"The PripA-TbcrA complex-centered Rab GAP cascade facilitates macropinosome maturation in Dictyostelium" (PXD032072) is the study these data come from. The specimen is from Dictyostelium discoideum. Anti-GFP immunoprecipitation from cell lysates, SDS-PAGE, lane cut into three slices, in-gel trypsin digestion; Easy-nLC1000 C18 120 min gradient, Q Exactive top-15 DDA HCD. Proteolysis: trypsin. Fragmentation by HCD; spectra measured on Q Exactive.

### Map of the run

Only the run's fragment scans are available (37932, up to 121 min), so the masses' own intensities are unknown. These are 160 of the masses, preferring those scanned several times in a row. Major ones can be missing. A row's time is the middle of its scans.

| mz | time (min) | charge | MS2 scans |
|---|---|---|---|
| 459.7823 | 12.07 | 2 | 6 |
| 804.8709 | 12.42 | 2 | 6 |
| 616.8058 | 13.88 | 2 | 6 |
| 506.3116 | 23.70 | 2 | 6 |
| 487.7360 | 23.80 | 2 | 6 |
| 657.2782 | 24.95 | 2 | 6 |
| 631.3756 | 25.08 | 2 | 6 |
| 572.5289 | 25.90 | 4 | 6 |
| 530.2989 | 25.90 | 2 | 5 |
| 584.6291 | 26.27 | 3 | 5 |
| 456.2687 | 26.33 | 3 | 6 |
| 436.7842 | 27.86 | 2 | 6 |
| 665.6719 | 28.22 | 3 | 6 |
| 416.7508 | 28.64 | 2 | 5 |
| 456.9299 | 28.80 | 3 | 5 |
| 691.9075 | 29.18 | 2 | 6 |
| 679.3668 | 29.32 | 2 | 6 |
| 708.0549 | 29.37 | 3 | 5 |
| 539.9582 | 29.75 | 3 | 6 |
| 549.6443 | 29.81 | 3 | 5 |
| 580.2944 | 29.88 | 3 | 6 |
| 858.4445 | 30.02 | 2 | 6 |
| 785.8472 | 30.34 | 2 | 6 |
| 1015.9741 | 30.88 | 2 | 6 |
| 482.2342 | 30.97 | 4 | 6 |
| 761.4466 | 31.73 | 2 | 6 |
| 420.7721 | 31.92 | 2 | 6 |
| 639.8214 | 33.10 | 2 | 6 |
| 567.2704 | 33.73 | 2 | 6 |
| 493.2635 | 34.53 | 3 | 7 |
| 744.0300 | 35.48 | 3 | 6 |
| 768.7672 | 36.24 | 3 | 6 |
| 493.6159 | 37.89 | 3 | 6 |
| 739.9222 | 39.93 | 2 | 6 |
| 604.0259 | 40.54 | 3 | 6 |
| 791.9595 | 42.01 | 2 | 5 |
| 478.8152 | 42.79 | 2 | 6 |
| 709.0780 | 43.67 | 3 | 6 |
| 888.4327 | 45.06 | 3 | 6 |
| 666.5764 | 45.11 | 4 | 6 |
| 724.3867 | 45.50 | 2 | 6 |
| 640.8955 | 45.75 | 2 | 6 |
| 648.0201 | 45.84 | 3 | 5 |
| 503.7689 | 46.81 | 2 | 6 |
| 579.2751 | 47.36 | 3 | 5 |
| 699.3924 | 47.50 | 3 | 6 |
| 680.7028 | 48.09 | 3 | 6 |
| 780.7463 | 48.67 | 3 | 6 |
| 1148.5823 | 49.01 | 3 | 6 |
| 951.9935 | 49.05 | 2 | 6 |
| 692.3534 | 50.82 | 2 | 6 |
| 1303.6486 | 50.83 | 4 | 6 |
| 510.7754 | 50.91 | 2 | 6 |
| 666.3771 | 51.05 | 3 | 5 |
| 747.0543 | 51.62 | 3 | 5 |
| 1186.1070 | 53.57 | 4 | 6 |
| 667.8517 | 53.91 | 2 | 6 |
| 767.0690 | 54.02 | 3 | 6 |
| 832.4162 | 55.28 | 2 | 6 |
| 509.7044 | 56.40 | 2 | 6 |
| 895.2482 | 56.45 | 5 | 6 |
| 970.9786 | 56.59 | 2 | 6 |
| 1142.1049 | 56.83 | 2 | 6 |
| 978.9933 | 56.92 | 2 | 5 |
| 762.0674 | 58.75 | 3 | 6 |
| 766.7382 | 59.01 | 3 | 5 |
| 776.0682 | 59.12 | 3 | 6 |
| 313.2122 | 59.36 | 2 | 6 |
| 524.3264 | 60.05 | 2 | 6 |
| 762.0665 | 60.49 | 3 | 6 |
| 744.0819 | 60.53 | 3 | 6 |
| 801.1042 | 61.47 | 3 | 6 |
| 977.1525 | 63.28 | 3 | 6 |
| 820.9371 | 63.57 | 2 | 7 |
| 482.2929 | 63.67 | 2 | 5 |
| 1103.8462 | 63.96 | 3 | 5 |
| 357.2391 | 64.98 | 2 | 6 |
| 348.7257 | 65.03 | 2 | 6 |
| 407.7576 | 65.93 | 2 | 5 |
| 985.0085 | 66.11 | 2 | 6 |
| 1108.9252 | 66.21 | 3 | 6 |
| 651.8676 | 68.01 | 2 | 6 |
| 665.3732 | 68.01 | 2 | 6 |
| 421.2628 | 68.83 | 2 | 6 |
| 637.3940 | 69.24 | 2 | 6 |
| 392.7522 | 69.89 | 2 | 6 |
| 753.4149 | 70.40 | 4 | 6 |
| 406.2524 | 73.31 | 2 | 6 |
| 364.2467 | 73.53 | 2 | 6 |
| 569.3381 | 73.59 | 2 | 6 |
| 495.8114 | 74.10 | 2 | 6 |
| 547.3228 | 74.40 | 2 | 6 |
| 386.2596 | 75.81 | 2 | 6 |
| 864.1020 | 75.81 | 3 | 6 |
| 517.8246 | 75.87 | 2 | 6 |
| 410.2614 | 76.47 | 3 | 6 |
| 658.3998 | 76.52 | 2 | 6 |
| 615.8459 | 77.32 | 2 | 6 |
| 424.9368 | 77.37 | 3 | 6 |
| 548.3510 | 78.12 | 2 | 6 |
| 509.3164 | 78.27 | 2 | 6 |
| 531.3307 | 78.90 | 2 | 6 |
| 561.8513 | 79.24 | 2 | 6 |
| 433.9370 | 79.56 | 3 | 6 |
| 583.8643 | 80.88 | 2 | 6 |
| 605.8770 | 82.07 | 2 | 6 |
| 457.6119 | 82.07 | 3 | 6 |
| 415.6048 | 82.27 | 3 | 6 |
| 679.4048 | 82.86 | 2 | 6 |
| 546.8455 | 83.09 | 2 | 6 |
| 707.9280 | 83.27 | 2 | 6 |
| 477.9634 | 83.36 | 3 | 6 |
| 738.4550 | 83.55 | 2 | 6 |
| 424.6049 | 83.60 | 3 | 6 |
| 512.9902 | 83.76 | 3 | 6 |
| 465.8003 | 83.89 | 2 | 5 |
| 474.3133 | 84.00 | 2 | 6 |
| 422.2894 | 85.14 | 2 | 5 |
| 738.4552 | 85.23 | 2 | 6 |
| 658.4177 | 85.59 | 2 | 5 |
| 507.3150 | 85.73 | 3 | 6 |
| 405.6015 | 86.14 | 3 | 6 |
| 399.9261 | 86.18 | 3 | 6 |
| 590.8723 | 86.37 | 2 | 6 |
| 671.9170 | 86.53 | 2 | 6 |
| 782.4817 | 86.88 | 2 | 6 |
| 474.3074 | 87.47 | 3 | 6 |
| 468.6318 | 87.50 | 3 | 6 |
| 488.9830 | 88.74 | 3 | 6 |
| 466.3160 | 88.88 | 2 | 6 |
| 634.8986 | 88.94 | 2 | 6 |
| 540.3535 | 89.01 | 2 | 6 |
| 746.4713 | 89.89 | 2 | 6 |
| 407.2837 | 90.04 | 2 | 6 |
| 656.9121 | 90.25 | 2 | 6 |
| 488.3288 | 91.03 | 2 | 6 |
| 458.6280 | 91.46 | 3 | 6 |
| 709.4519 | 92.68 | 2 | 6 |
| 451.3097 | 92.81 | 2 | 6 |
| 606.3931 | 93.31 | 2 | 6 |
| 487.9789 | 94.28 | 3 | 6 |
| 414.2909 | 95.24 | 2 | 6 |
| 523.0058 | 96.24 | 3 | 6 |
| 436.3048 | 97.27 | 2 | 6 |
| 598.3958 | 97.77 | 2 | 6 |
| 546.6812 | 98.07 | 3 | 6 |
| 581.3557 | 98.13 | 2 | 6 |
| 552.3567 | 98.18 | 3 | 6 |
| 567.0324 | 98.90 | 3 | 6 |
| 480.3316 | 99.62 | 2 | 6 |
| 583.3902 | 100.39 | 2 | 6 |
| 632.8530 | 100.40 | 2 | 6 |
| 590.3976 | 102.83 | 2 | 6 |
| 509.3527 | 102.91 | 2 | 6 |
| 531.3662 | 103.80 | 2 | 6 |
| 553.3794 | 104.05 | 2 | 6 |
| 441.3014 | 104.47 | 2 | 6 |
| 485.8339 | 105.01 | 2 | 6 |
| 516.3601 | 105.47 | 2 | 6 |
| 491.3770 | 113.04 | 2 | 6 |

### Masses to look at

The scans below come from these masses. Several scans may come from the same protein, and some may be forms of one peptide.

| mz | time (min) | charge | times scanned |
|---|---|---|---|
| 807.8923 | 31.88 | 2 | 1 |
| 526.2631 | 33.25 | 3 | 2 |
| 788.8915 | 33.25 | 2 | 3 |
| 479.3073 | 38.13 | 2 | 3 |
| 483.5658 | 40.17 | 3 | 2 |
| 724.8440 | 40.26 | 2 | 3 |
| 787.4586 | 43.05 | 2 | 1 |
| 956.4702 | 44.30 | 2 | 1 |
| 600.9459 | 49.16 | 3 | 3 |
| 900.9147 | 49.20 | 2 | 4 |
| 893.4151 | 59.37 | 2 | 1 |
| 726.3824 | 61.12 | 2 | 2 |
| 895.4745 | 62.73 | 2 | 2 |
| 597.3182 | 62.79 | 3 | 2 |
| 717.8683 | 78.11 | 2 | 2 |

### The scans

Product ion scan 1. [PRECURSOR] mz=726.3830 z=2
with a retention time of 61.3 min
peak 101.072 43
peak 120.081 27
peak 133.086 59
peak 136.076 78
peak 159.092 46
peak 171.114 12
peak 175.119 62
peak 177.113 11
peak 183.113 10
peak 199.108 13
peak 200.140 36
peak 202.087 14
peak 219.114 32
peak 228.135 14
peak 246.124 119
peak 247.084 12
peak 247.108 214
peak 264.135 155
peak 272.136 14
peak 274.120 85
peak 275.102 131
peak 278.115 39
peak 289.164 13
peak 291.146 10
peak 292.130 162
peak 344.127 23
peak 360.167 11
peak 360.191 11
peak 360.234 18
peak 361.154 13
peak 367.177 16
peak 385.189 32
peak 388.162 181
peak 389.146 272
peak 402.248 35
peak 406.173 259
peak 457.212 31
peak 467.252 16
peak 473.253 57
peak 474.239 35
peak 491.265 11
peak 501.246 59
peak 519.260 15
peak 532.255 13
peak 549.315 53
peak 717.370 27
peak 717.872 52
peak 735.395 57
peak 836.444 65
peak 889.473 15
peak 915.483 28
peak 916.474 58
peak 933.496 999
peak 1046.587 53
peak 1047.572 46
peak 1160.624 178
Leading candidate: QYNIPTWFLNR
Probability correct: 0.99
Alternatives: nothing close
From: Small ribosomal subunit protein uS13 (rps18, Q869U7)
Assignments: 101.072 a(1), 120.081 Imm-F, 136.076 Imm-Y, 159.092 Imm-W, 171.114 internal-PT-CO, 175.119 y(1), 199.108 internal-PT, 200.140 internal-NI-CO, 228.135 internal-NI, 264.135 a(2), 272.136 y(2)-NH3, 274.120 b(2)-H2O, 275.102 b(2)-NH3, 278.115 internal-YN, 289.164 y(2), 292.130 b(2), 367.177 internal-PTW-H2O, 385.189 internal-PTW, 388.162 b(3)-H2O, 389.146 b(3)-NH3, 402.248 y(3), 406.173 b(3), 467.252 y(7)^2, 491.265 a(4), 501.246 b(4)-H2O, 519.260 b(4), 532.255 internal-PTWF, 549.315 y(4), 735.395 y(5), 836.444 y(6), 915.483 y(7)-H2O, 916.474 y(7)-NH3, 933.496 y(7), 1046.587 y(8), 1160.624 y(9)

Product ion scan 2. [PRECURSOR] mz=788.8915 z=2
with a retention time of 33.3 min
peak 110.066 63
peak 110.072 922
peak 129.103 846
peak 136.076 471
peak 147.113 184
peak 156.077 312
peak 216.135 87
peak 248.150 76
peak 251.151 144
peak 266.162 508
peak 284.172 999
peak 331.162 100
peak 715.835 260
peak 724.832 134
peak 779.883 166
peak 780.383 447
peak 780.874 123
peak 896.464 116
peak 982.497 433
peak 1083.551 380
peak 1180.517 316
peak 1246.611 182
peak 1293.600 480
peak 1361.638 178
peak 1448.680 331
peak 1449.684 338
Leading candidate: KSDYTSFSTYIHK
Probability correct: 0.99
Alternatives: nothing close
From: Histone H2B.v3 (H2Bv3, Q54LP8)
Assignments: 110.072 Imm-H, 129.103 y(1)-H2O, 136.076 Imm-Y, 147.113 y(1), 216.135 b(2), 251.151 internal-IH, 266.162 y(2)-H2O, 284.172 y(2), 331.162 b(3), 715.835 b(12)^2, 724.832 y(12)^2, 779.883 prec-H2O^2, 982.497 y(8), 1083.551 y(9), 1180.517 b(10), 1246.611 y(10), 1293.600 b(11), 1361.638 y(11), 1448.680 y(12), 1449.684 y(12)+i

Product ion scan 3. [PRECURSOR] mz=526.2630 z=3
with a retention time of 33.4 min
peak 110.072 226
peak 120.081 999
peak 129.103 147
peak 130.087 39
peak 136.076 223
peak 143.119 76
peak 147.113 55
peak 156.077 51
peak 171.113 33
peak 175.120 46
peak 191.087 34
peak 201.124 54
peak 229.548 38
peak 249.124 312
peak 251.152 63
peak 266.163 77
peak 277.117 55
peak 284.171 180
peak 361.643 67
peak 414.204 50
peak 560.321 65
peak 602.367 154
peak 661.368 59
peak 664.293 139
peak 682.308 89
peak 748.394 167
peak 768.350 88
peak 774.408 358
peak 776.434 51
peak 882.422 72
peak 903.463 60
Leading candidate: KSDYTSFSTYIHK
Probability correct: 0.99
Alternatives: nothing close
From: Histone H2B.v3 (H2Bv3, Q54LP8)
Assignments: 110.072 Imm-H, 120.081 Imm-F, 129.103 y(1)-H2O, 130.087 y(1)-NH3, 136.076 Imm-Y, 147.113 y(1), 251.152 internal-IH, 266.163 y(2)-H2O, 284.171 y(2), 560.321 y(4), 661.368 y(5), 664.293 b(6)-H2O, 682.308 b(6), 748.394 y(6)

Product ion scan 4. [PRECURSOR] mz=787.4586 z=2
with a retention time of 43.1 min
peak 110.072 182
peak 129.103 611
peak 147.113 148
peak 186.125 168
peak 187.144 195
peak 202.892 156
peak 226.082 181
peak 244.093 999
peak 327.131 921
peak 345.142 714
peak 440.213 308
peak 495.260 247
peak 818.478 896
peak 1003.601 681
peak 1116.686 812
Leading candidate: NETIIGKPIISNFK
Probability correct: 0.99
Alternatives: nothing close
From: Large ribosomal subunit protein bL21m (mrpl21, Q54IF0)
Assignments: 129.103 y(1)-H2O, 147.113 y(1), 186.125 internal-GK, 226.082 b(2)-H2O, 244.093 b(2), 327.131 b(3)-H2O, 345.142 b(3), 440.213 b(4)-H2O, 495.260 y(4), 818.478 y(7), 1003.601 y(9), 1116.686 y(10)

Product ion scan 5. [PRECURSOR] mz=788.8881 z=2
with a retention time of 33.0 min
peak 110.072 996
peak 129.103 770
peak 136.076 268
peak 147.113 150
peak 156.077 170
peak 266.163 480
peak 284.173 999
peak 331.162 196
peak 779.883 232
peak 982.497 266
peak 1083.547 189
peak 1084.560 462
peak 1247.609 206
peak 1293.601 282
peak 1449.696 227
The same precursor as scan 2 and at about the same time. The peaks in common include that scan's b(3), b(11), y(1), y(2), y(8) and y(9).
Leading candidate: KSDYTSFSTYIHK
Probability correct: 0.90
Alternatives: nothing close
From: Histone H2B.v3 (H2Bv3, Q54LP8)
Assignments: 110.072 Imm-H, 129.103 y(1)-H2O, 136.076 Imm-Y, 147.113 y(1), 266.163 y(2)-H2O, 284.173 y(2), 331.162 b(3), 779.883 prec-H2O^2, 982.497 y(8), 1083.547 y(9), 1293.601 b(11)

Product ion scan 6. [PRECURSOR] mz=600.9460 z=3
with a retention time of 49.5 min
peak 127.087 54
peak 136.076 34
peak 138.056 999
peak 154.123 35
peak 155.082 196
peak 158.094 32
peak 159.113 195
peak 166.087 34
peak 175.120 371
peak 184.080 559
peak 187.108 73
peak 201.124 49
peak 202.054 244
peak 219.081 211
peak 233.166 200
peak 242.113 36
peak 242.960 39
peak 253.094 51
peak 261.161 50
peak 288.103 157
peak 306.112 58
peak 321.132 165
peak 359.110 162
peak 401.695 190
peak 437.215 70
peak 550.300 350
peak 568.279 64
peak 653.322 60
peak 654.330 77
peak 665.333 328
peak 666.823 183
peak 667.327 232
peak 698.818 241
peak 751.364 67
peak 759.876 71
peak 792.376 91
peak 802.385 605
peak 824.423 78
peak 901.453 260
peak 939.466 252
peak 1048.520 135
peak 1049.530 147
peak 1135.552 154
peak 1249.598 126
Leading candidate: AM[+15.9949]SVM[+15.9949]NSFVHDIFDR
Probability correct: 0.99
Alternatives: nothing close
From: Histone H2B.v3 (H2Bv3, Q54LP8)
Assignments: 155.082 b(2)-CH4SO, 158.094 y(1)-NH3, 159.113 internal-SV-CO, 175.120 y(1), 187.108 internal-SV, 219.081 b(2), 233.166 internal-IF-CO, 242.113 b(3)-CH4SO, 253.094 internal-HD, 261.161 internal-IF, 288.103 b(3)-H2O, 306.112 b(3), 401.695 y(6)^2, 437.215 y(3), 550.300 y(4), 568.279 y(9)^2, 665.333 y(5), 666.823 y(11)-CH4SO^2, 667.327 y(11)-CH4SO^2+i, 698.818 y(11)^2, 802.385 y(6), 901.453 y(7), 1048.520 y(8), 1049.530 y(8)+i, 1135.552 y(9), 1249.598 y(10)

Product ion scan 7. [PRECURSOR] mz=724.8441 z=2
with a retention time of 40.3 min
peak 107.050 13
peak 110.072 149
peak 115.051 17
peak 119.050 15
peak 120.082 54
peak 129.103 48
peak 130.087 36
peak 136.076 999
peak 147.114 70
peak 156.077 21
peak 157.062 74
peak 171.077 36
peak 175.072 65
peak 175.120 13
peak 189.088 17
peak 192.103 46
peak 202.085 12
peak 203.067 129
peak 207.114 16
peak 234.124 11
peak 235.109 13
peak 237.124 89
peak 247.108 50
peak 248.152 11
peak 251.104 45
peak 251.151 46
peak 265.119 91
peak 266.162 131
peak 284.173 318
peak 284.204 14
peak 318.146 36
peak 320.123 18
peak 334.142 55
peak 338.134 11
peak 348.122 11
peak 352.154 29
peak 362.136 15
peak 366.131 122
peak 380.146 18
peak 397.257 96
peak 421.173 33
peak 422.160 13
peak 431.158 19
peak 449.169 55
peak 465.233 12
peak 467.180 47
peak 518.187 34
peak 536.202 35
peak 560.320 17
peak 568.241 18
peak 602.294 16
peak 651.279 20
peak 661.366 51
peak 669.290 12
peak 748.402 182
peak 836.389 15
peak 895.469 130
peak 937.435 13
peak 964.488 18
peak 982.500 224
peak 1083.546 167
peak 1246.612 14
Against scan 5, this peptide measures about 128.09 Da lighter. Shared peaks include that scan's y(1), y(2), y(8) and y(9).
Leading candidate: SDYTSFSTYIHK
Probability correct: 0.99
Alternatives: nothing close
From: Histone H2B.v3 (H2Bv3, Q54LP8)
Assignments: 110.072 Imm-H, 120.082 Imm-F, 129.103 y(1)-H2O, 130.087 y(1)-NH3, 136.076 Imm-Y, 147.114 y(1), 171.077 internal-TS-H2O, 175.072 a(2), 189.088 internal-TS, 203.067 b(2), 207.114 internal-SF-CO, 235.109 internal-SF, 237.124 internal-YT-CO, 247.108 internal-YT-H2O, 251.151 internal-IH, 265.119 internal-YT, 266.162 y(2)-H2O, 284.173 y(2), 334.142 internal-YTS-H2O, 338.134 a(3), 348.122 b(3)-H2O, 352.154 internal-YTS, 362.136 internal-DYT-H2O, 366.131 b(3), 380.146 internal-DYT, 397.257 y(3), 449.169 b(4)-H2O, 465.233 internal-STYI, 467.180 b(4), 536.202 b(5)-H2O, 560.320 y(4), 661.366 y(5), 748.402 y(6), 895.469 y(7), 964.488 y(8)-H2O, 982.500 y(8), 1083.546 y(9), 1246.612 y(10)

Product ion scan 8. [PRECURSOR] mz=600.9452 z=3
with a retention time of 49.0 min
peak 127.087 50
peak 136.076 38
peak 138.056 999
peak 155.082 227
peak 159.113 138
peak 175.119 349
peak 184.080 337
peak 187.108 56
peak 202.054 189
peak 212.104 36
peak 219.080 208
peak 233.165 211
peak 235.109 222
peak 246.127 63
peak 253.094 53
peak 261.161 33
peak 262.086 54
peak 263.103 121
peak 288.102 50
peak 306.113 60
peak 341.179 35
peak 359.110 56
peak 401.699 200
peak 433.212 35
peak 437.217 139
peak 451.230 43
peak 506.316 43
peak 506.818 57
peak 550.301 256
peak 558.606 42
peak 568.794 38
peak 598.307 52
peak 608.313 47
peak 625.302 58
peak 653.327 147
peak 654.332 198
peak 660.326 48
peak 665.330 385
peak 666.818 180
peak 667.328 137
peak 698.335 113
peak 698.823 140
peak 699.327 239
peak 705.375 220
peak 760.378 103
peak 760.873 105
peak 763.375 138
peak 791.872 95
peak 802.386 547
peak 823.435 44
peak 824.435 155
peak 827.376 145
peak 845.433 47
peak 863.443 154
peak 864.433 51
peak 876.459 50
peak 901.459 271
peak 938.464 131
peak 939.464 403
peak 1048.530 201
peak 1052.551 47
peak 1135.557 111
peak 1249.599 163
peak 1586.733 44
Same precursor as scan 6 and at about the same time. Recurring here: scan 6's y(5), y(6), y(6)^2, y(7), y(8), y(9), y(10) and y(11)^2.
Leading candidate: AM[+15.9949]SVM[+15.9949]NSFVHDIFDR
Probability correct: 0.99
Alternatives: nothing close
From: Histone H2B.v3 (H2Bv3, Q54LP8)
Assignments: 155.082 b(2)-CH4SO, 175.119 y(1), 219.080 b(2), 288.102 b(3)-H2O, 306.113 b(3), 401.699 y(6)^2, 437.217 y(3), 451.230 y(7)^2, 550.301 y(4), 625.302 y(10)^2, 665.330 y(5), 666.818 y(11)-CH4SO^2, 698.823 y(11)^2, 791.872 y(13)^2, 802.386 y(6), 901.459 y(7), 1048.530 y(8), 1135.557 y(9), 1249.599 y(10)
Likely interfering peptide: FLDGIYVSER (2+, m/z 599.81): 261.161 b(2), 433.212 b(4), 653.327 y(5), 823.435 y(7), 938.464 y(8)

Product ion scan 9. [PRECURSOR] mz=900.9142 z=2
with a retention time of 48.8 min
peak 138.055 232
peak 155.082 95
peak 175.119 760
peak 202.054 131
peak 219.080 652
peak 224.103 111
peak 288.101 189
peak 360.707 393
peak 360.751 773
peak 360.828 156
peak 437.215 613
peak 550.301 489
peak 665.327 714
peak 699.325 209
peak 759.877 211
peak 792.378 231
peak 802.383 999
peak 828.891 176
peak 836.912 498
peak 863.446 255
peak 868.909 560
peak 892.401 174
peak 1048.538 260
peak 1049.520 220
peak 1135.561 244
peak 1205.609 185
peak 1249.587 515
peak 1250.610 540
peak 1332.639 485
The same neutral mass as scan 8, in a different charge state and at about the same time. The peaks in common include that scan's y(1), y(3), y(4), y(5), y(6), y(8), y(9) and y(10).
Leading candidate: AM[+15.9949]SVM[+15.9949]NSFVHDIFDR
Probability correct: 0.99
Alternatives: nothing close
From: Histone H2B.v3 (H2Bv3, Q54LP8)
Assignments: 155.082 b(2)-CH4SO, 175.119 y(1), 219.080 b(2), 288.101 b(3)-H2O, 437.215 y(3), 550.301 y(4), 665.327 y(5), 802.383 y(6), 868.909 prec-CH4SO^2, 892.401 prec-NH3^2, 1048.538 y(8), 1135.561 y(9), 1249.587 y(10), 1332.639 y(11)-CH4SO

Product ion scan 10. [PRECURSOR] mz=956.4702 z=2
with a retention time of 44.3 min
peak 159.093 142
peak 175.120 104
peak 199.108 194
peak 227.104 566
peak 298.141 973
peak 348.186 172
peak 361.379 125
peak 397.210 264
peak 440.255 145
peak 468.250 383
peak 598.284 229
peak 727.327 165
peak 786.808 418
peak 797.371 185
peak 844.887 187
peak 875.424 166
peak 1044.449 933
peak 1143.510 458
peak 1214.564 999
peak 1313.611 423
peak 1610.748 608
Leading candidate: TSIPEAVAVTSEESYNSK
Probability correct: 0.90
Alternatives: nothing close
From: Large ribosomal subunit protein bL21m (mrpl21, Q54IF0)
Assignments: 199.108 internal-PE-CO, 227.104 internal-PE, 298.141 internal-PEA, 348.186 y(3), 397.210 internal-PEAV, 598.284 y(5), 727.327 y(6), 797.371 y(15)-NH3^2, 1044.449 y(9), 1143.510 y(10), 1214.564 y(11), 1313.611 y(12), 1610.748 y(15)

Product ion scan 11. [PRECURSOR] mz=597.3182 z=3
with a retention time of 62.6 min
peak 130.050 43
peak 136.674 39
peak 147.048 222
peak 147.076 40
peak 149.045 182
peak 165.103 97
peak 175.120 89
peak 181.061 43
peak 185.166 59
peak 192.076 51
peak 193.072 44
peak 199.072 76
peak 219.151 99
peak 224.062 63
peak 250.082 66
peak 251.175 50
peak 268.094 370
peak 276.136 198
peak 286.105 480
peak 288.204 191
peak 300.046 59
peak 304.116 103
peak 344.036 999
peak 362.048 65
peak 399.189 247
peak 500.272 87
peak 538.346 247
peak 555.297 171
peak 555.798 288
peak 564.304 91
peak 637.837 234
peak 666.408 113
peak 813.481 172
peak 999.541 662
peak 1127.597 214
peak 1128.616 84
Leading candidate: [+42.0106]-SSSLVFQGEFQHIIR
Probability correct: 0.99
Alternatives: nothing close
From: Small ribosomal subunit protein uS13 (rps18, Q869U7)
Assignments: 130.050 b(1), 175.120 y(1), 199.072 b(2)-H2O, 276.136 internal-FQ, 286.105 b(3)-H2O, 288.204 y(2), 304.116 b(3), 399.189 b(4)-H2O, 500.272 y(8)^2, 538.346 y(4), 555.297 y(9)-H2O^2, 555.798 y(9)-NH3^2, 564.304 y(9)^2, 637.837 y(10)^2, 666.408 y(5), 813.481 y(6), 999.541 y(8), 1127.597 y(9)

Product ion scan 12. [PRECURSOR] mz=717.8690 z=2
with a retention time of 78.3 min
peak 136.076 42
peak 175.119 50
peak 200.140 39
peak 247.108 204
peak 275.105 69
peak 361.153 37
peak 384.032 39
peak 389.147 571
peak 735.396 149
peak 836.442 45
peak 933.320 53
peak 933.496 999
Relative to scan 1, the neutral mass is about 17.03 Da lighter. Shared peaks include scan 1's y(1), y(5), y(6) and y(7). Moved by the same mass: that scan's b(2) to 275.105, b(3) to 389.147.
Leading candidate: [-17.0265]-QYNIPTWFLNR
Probability correct: 0.99
Alternatives: nothing close
From: Small ribosomal subunit protein uS13 (rps18, Q869U7)
Assignments: 136.076 Imm-Y, 175.119 y(1), 247.108 a(2), 275.105 b(2), 361.153 a(3), 389.147 b(3), 735.396 y(5), 836.442 y(6), 933.496 y(7)

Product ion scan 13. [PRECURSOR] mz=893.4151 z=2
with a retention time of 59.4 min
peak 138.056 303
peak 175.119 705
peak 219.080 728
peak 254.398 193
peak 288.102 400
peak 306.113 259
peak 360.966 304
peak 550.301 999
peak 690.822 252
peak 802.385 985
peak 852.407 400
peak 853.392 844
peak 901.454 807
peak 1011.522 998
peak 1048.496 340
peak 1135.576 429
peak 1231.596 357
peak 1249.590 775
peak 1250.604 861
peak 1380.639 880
Leading candidate: AM[+15.9949]SVMNSFVHDIFDR isolated at M+1
Probability correct: 0.99
Alternatives: nothing close
From: Histone H2B.v3 (H2Bv3, Q54LP8)
Assignments: 175.119 y(1), 219.080 b(2), 288.102 b(3)-H2O, 306.113 b(3), 550.301 y(4), 690.822 y(11)^2, 802.385 y(6), 901.454 y(7), 1231.596 y(10)-H2O, 1249.590 y(10), 1250.604 y(10)+i, 1380.639 y(11)

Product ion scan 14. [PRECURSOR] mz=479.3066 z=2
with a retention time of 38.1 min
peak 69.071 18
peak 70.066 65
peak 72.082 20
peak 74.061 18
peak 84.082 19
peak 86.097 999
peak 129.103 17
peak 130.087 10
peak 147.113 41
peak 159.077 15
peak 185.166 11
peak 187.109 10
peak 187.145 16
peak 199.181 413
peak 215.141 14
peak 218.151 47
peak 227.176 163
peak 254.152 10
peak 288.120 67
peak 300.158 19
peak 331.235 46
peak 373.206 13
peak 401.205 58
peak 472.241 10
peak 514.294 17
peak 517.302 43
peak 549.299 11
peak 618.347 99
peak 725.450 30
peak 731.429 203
Leading candidate: IILTGELAK
Probability correct: 0.99
Alternatives: nothing close
From: Histone H2B.v3 (H2Bv3, Q54LP8)
Assignments: 74.061 Imm-T, 84.082 Imm-K-NH3, 86.097 Imm-L/I, 129.103 y(1)-H2O, 130.087 y(1)-NH3, 147.113 y(1), 159.077 internal-TG, 187.145 internal-LT-CO, 199.181 a(2), 215.141 internal-LT, 218.151 y(2), 227.176 b(2), 288.120 internal-TGE, 300.158 internal-GEL, 331.235 y(3), 401.205 internal-LTGE, 517.302 y(5), 618.347 y(6), 731.429 y(7)

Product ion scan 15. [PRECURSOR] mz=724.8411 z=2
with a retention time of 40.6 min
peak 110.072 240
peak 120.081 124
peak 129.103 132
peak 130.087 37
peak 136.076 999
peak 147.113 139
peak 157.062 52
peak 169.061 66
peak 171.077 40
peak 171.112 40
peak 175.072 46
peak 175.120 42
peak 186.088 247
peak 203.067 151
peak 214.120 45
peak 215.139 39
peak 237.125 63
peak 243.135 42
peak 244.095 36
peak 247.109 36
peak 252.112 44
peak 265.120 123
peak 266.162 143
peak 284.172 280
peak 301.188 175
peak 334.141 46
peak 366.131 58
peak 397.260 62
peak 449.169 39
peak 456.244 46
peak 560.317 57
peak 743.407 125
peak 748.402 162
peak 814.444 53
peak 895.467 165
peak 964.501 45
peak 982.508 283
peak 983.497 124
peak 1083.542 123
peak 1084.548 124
Same precursor as scan 7 and at about the same time. The peaks in common include that scan's y(1), y(2), y(3), y(4), y(6), y(7), y(8) and y(9).
Leading candidate: SDYTSFSTYIHK
Probability correct: 0.99
Alternatives: nothing close
From: Histone H2B.v3 (H2Bv3, Q54LP8)
Assignments: 110.072 Imm-H, 120.081 Imm-F, 129.103 y(1)-H2O, 130.087 y(1)-NH3, 136.076 Imm-Y, 147.113 y(1), 175.072 a(2), 203.067 b(2), 237.125 internal-YT-CO, 247.109 internal-YT-H2O, 265.120 internal-YT, 266.162 y(2)-H2O, 284.172 y(2), 366.131 b(3), 397.260 y(3), 449.169 b(4)-H2O, 560.317 y(4), 748.402 y(6), 895.467 y(7), 964.501 y(8)-H2O, 982.508 y(8), 1083.542 y(9), 1084.548 y(9)+i

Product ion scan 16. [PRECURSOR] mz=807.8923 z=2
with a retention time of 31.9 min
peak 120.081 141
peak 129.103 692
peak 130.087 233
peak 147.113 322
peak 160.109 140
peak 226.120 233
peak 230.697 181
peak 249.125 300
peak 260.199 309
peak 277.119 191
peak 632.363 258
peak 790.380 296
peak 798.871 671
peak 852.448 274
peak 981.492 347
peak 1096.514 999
Leading candidate: EFNKDEGYSGVELK
Probability correct: 0.99
Alternatives: nothing close
From: Small ribosomal subunit protein uS3 (rps3, P90526)
Assignments: 120.081 Imm-F, 129.103 y(1)-H2O, 130.087 y(1)-NH3, 147.113 y(1), 249.125 a(2), 260.199 y(2), 277.119 b(2), 632.363 y(6), 852.448 y(8), 981.492 y(9), 1096.514 y(10)

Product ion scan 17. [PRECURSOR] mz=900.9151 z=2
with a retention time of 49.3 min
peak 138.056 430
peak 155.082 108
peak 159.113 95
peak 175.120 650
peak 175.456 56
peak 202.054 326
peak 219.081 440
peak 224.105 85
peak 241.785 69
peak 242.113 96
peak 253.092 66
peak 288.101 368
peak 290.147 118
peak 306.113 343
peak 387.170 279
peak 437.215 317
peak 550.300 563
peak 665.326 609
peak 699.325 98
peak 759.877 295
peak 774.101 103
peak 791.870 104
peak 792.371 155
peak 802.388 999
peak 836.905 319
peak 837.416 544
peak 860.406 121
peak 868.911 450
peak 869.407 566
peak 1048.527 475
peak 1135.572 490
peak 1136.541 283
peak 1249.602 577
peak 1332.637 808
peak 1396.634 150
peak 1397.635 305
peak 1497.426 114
The same neutral mass as scan 6, in a different charge state and at about the same time. Shared peaks include that scan's y(1), y(3), y(4), y(5), y(6), y(8), y(9) and y(10).
Leading candidate: AM[+15.9949]SVM[+15.9949]NSFVHDIFDR
Probability correct: 0.99
Alternatives: nothing close
From: Histone H2B.v3 (H2Bv3, Q54LP8)
Assignments: 155.082 b(2)-CH4SO, 175.120 y(1), 219.081 b(2), 242.113 b(3)-CH4SO, 253.092 internal-HD, 288.101 b(3)-H2O, 290.147 y(2), 306.113 b(3), 387.170 b(4)-H2O, 437.215 y(3), 550.300 y(4), 665.326 y(5), 759.877 y(13)-CH4SO^2, 791.870 y(13)^2, 792.371 y(13)^2+i, 802.388 y(6), 868.911 prec-CH4SO^2, 869.407 prec-CH4SO^2+i, 1048.527 y(8), 1135.572 y(9), 1249.602 y(10), 1332.637 y(11)-CH4SO, 1396.634 y(11)

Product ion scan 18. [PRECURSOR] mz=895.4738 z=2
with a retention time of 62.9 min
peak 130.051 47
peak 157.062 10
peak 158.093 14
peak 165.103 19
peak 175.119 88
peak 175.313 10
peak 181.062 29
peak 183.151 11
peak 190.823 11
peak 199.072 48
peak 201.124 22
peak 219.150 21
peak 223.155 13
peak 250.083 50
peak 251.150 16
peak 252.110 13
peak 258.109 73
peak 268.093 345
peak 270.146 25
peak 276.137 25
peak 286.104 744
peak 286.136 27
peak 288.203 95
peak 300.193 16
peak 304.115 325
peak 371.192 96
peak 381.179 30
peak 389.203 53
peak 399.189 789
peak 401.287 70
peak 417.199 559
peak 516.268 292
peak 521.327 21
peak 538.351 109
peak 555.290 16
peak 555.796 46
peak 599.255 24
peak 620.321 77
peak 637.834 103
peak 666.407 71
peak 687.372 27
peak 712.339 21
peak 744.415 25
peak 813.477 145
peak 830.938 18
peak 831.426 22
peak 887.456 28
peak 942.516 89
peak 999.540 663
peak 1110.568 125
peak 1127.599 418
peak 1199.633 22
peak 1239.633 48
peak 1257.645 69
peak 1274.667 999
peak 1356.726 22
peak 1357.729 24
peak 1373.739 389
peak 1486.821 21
The same neutral mass as scan 11, at another charge and at about the same time. Recurring here: scan 11's y(1), y(2), y(4), y(5), y(6), y(8), y(9) and y(10)^2.
Leading candidate: [+42.0106]-SSSLVFQGEFQHIIR
Probability correct: 0.99
Alternatives: nothing close
From: Small ribosomal subunit protein uS13 (rps18, Q869U7)
Assignments: 130.051 b(1), 158.093 y(1)-NH3, 175.119 y(1), 199.072 b(2)-H2O, 201.124 internal-SL, 223.155 internal-HI-CO, 251.150 internal-HI, 276.137 internal-FQ, 286.104 b(3)-H2O, 288.203 y(2), 300.193 internal-SLV, 304.115 b(3), 389.203 a(4), 399.189 b(4)-H2O, 401.287 y(3), 417.199 b(4), 516.268 b(5), 521.327 y(4)-NH3, 538.351 y(4), 555.796 y(9)-NH3^2, 637.834 y(10)^2, 666.407 y(5), 687.372 y(11)^2, 813.477 y(6), 830.938 y(14)^2, 942.516 y(7), 999.540 y(8), 1110.568 y(9)-NH3, 1127.599 y(9), 1257.645 y(10)-NH3, 1274.667 y(10), 1373.739 y(11), 1486.821 y(12)

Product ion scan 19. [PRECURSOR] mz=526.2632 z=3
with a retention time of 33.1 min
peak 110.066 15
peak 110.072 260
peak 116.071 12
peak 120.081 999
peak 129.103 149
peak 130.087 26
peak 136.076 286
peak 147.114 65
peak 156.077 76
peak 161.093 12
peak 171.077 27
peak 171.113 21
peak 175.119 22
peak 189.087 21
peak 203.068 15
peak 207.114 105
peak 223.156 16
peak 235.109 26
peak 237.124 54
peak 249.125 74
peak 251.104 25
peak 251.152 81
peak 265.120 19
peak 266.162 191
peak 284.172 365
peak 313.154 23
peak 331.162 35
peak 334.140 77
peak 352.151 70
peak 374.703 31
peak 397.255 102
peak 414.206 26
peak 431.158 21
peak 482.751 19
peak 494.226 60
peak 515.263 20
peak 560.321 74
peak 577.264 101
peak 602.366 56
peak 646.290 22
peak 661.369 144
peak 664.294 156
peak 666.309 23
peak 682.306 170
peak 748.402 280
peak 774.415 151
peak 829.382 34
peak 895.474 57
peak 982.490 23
Same precursor as scan 3 and at about the same time. The peaks in common include scan 3's b(6), y(1), y(2), y(4), y(5) and y(6).
Leading candidate: KSDYTSFSTYIHK
Probability correct: 0.99
Alternatives: nothing close
From: Histone H2B.v3 (H2Bv3, Q54LP8)
Assignments: 110.072 Imm-H, 120.081 Imm-F, 129.103 y(1)-H2O, 130.087 y(1)-NH3, 136.076 Imm-Y, 147.114 y(1), 161.093 internal-TS-CO, 171.077 internal-TS-H2O, 189.087 internal-TS, 203.068 internal-SD, 207.114 internal-SF-CO, 223.156 internal-IH-CO, 235.109 internal-SF, 237.124 internal-YT-CO, 251.152 internal-IH, 265.120 internal-YT, 266.162 y(2)-H2O, 284.172 y(2), 313.154 b(3)-H2O, 331.162 b(3), 334.140 internal-YTS-H2O, 352.151 internal-YTS, 374.703 y(6)^2, 397.255 y(3), 482.751 y(8)-H2O^2, 494.226 b(4), 515.263 internal-TYIH, 560.321 y(4), 577.264 b(5)-H2O, 661.369 y(5), 664.294 b(6)-H2O, 682.306 b(6), 748.402 y(6), 829.382 b(7), 895.474 y(7)

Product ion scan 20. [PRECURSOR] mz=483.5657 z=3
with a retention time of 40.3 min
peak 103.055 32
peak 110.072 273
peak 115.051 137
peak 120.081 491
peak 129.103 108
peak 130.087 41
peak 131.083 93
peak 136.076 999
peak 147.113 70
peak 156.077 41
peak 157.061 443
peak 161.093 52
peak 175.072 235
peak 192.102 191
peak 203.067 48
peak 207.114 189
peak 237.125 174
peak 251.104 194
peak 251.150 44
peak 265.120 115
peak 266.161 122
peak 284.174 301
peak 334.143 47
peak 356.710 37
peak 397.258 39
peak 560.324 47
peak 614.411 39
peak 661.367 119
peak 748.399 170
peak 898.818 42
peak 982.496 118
The same neutral mass as scan 7, at another charge and at about the same time. Recurring here: that scan's b(2), y(1), y(2), y(3), y(4), y(5), y(6) and y(8).
Leading candidate: SDYTSFSTYIHK
Probability correct: 0.99
Alternatives: nothing close
From: Histone H2B.v3 (H2Bv3, Q54LP8)
Assignments: 110.072 Imm-H, 120.081 Imm-F, 129.103 y(1)-H2O, 130.087 y(1)-NH3, 136.076 Imm-Y, 147.113 y(1), 175.072 a(2), 203.067 b(2), 237.125 internal-YT-CO, 251.150 internal-IH, 265.120 internal-YT, 266.161 y(2)-H2O, 284.174 y(2), 397.258 y(3), 560.324 y(4), 661.367 y(5), 748.399 y(6), 982.496 y(8)

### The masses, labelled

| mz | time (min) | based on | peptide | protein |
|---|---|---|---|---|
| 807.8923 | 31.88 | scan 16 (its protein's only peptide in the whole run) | EFNKDEGYSGVELK | rps3 (rests on one peptide) |
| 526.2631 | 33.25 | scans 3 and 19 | KSDYTSFSTYIHK | H2Bv3 |
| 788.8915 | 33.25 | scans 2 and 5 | KSDYTSFSTYIHK | H2Bv3 |
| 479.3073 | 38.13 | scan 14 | IILTGELAK | H2Bv3 |
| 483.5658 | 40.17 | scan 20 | SDYTSFSTYIHK | H2Bv3 |
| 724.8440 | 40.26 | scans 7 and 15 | SDYTSFSTYIHK | H2Bv3 |
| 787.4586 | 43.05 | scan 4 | NETIIGKPIISNFK | mrpl21 |
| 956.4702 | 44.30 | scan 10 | TSIPEAVAVTSEESYNSK | mrpl21 |
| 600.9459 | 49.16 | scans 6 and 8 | AM[+15.9949]SVM[+15.9949]NSFVHDIFDR | H2Bv3 |
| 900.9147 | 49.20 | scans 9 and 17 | AM[+15.9949]SVM[+15.9949]NSFVHDIFDR | H2Bv3 |
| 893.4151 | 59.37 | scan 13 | AM[+15.9949]SVMNSFVHDIFDR isolated at M+1 | H2Bv3 |
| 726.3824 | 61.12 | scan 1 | QYNIPTWFLNR | rps18 |
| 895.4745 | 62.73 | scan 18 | [+42.0106]-SSSLVFQGEFQHIIR | rps18 |
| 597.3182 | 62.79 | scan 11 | [+42.0106]-SSSLVFQGEFQHIIR | rps18 |
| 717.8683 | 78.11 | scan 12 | [-17.0265]-QYNIPTWFLNR | rps18 |

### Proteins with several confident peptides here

- Scans 1, 11, 12 and 18: 2 peptides of Small ribosomal subunit protein uS13 (rps18, Q869U7). These scans cover residues 2-16 and 78-88 of its 154 residues.
- Scans 2, 3, 5, 6, 7, 8, 9, 13, 14, 15, 17, 19 and 20: 4 peptides of Histone H2B.v3 (H2Bv3, Q54LP8). These scans cover residues 45-57, 84-98 and 126-134 of its 154 residues.
- Scans 4 and 10: 2 peptides of Large ribosomal subunit protein bL21m (mrpl21, Q54IF0). These scans cover residues 34-51 and 105-118 of its 172 residues.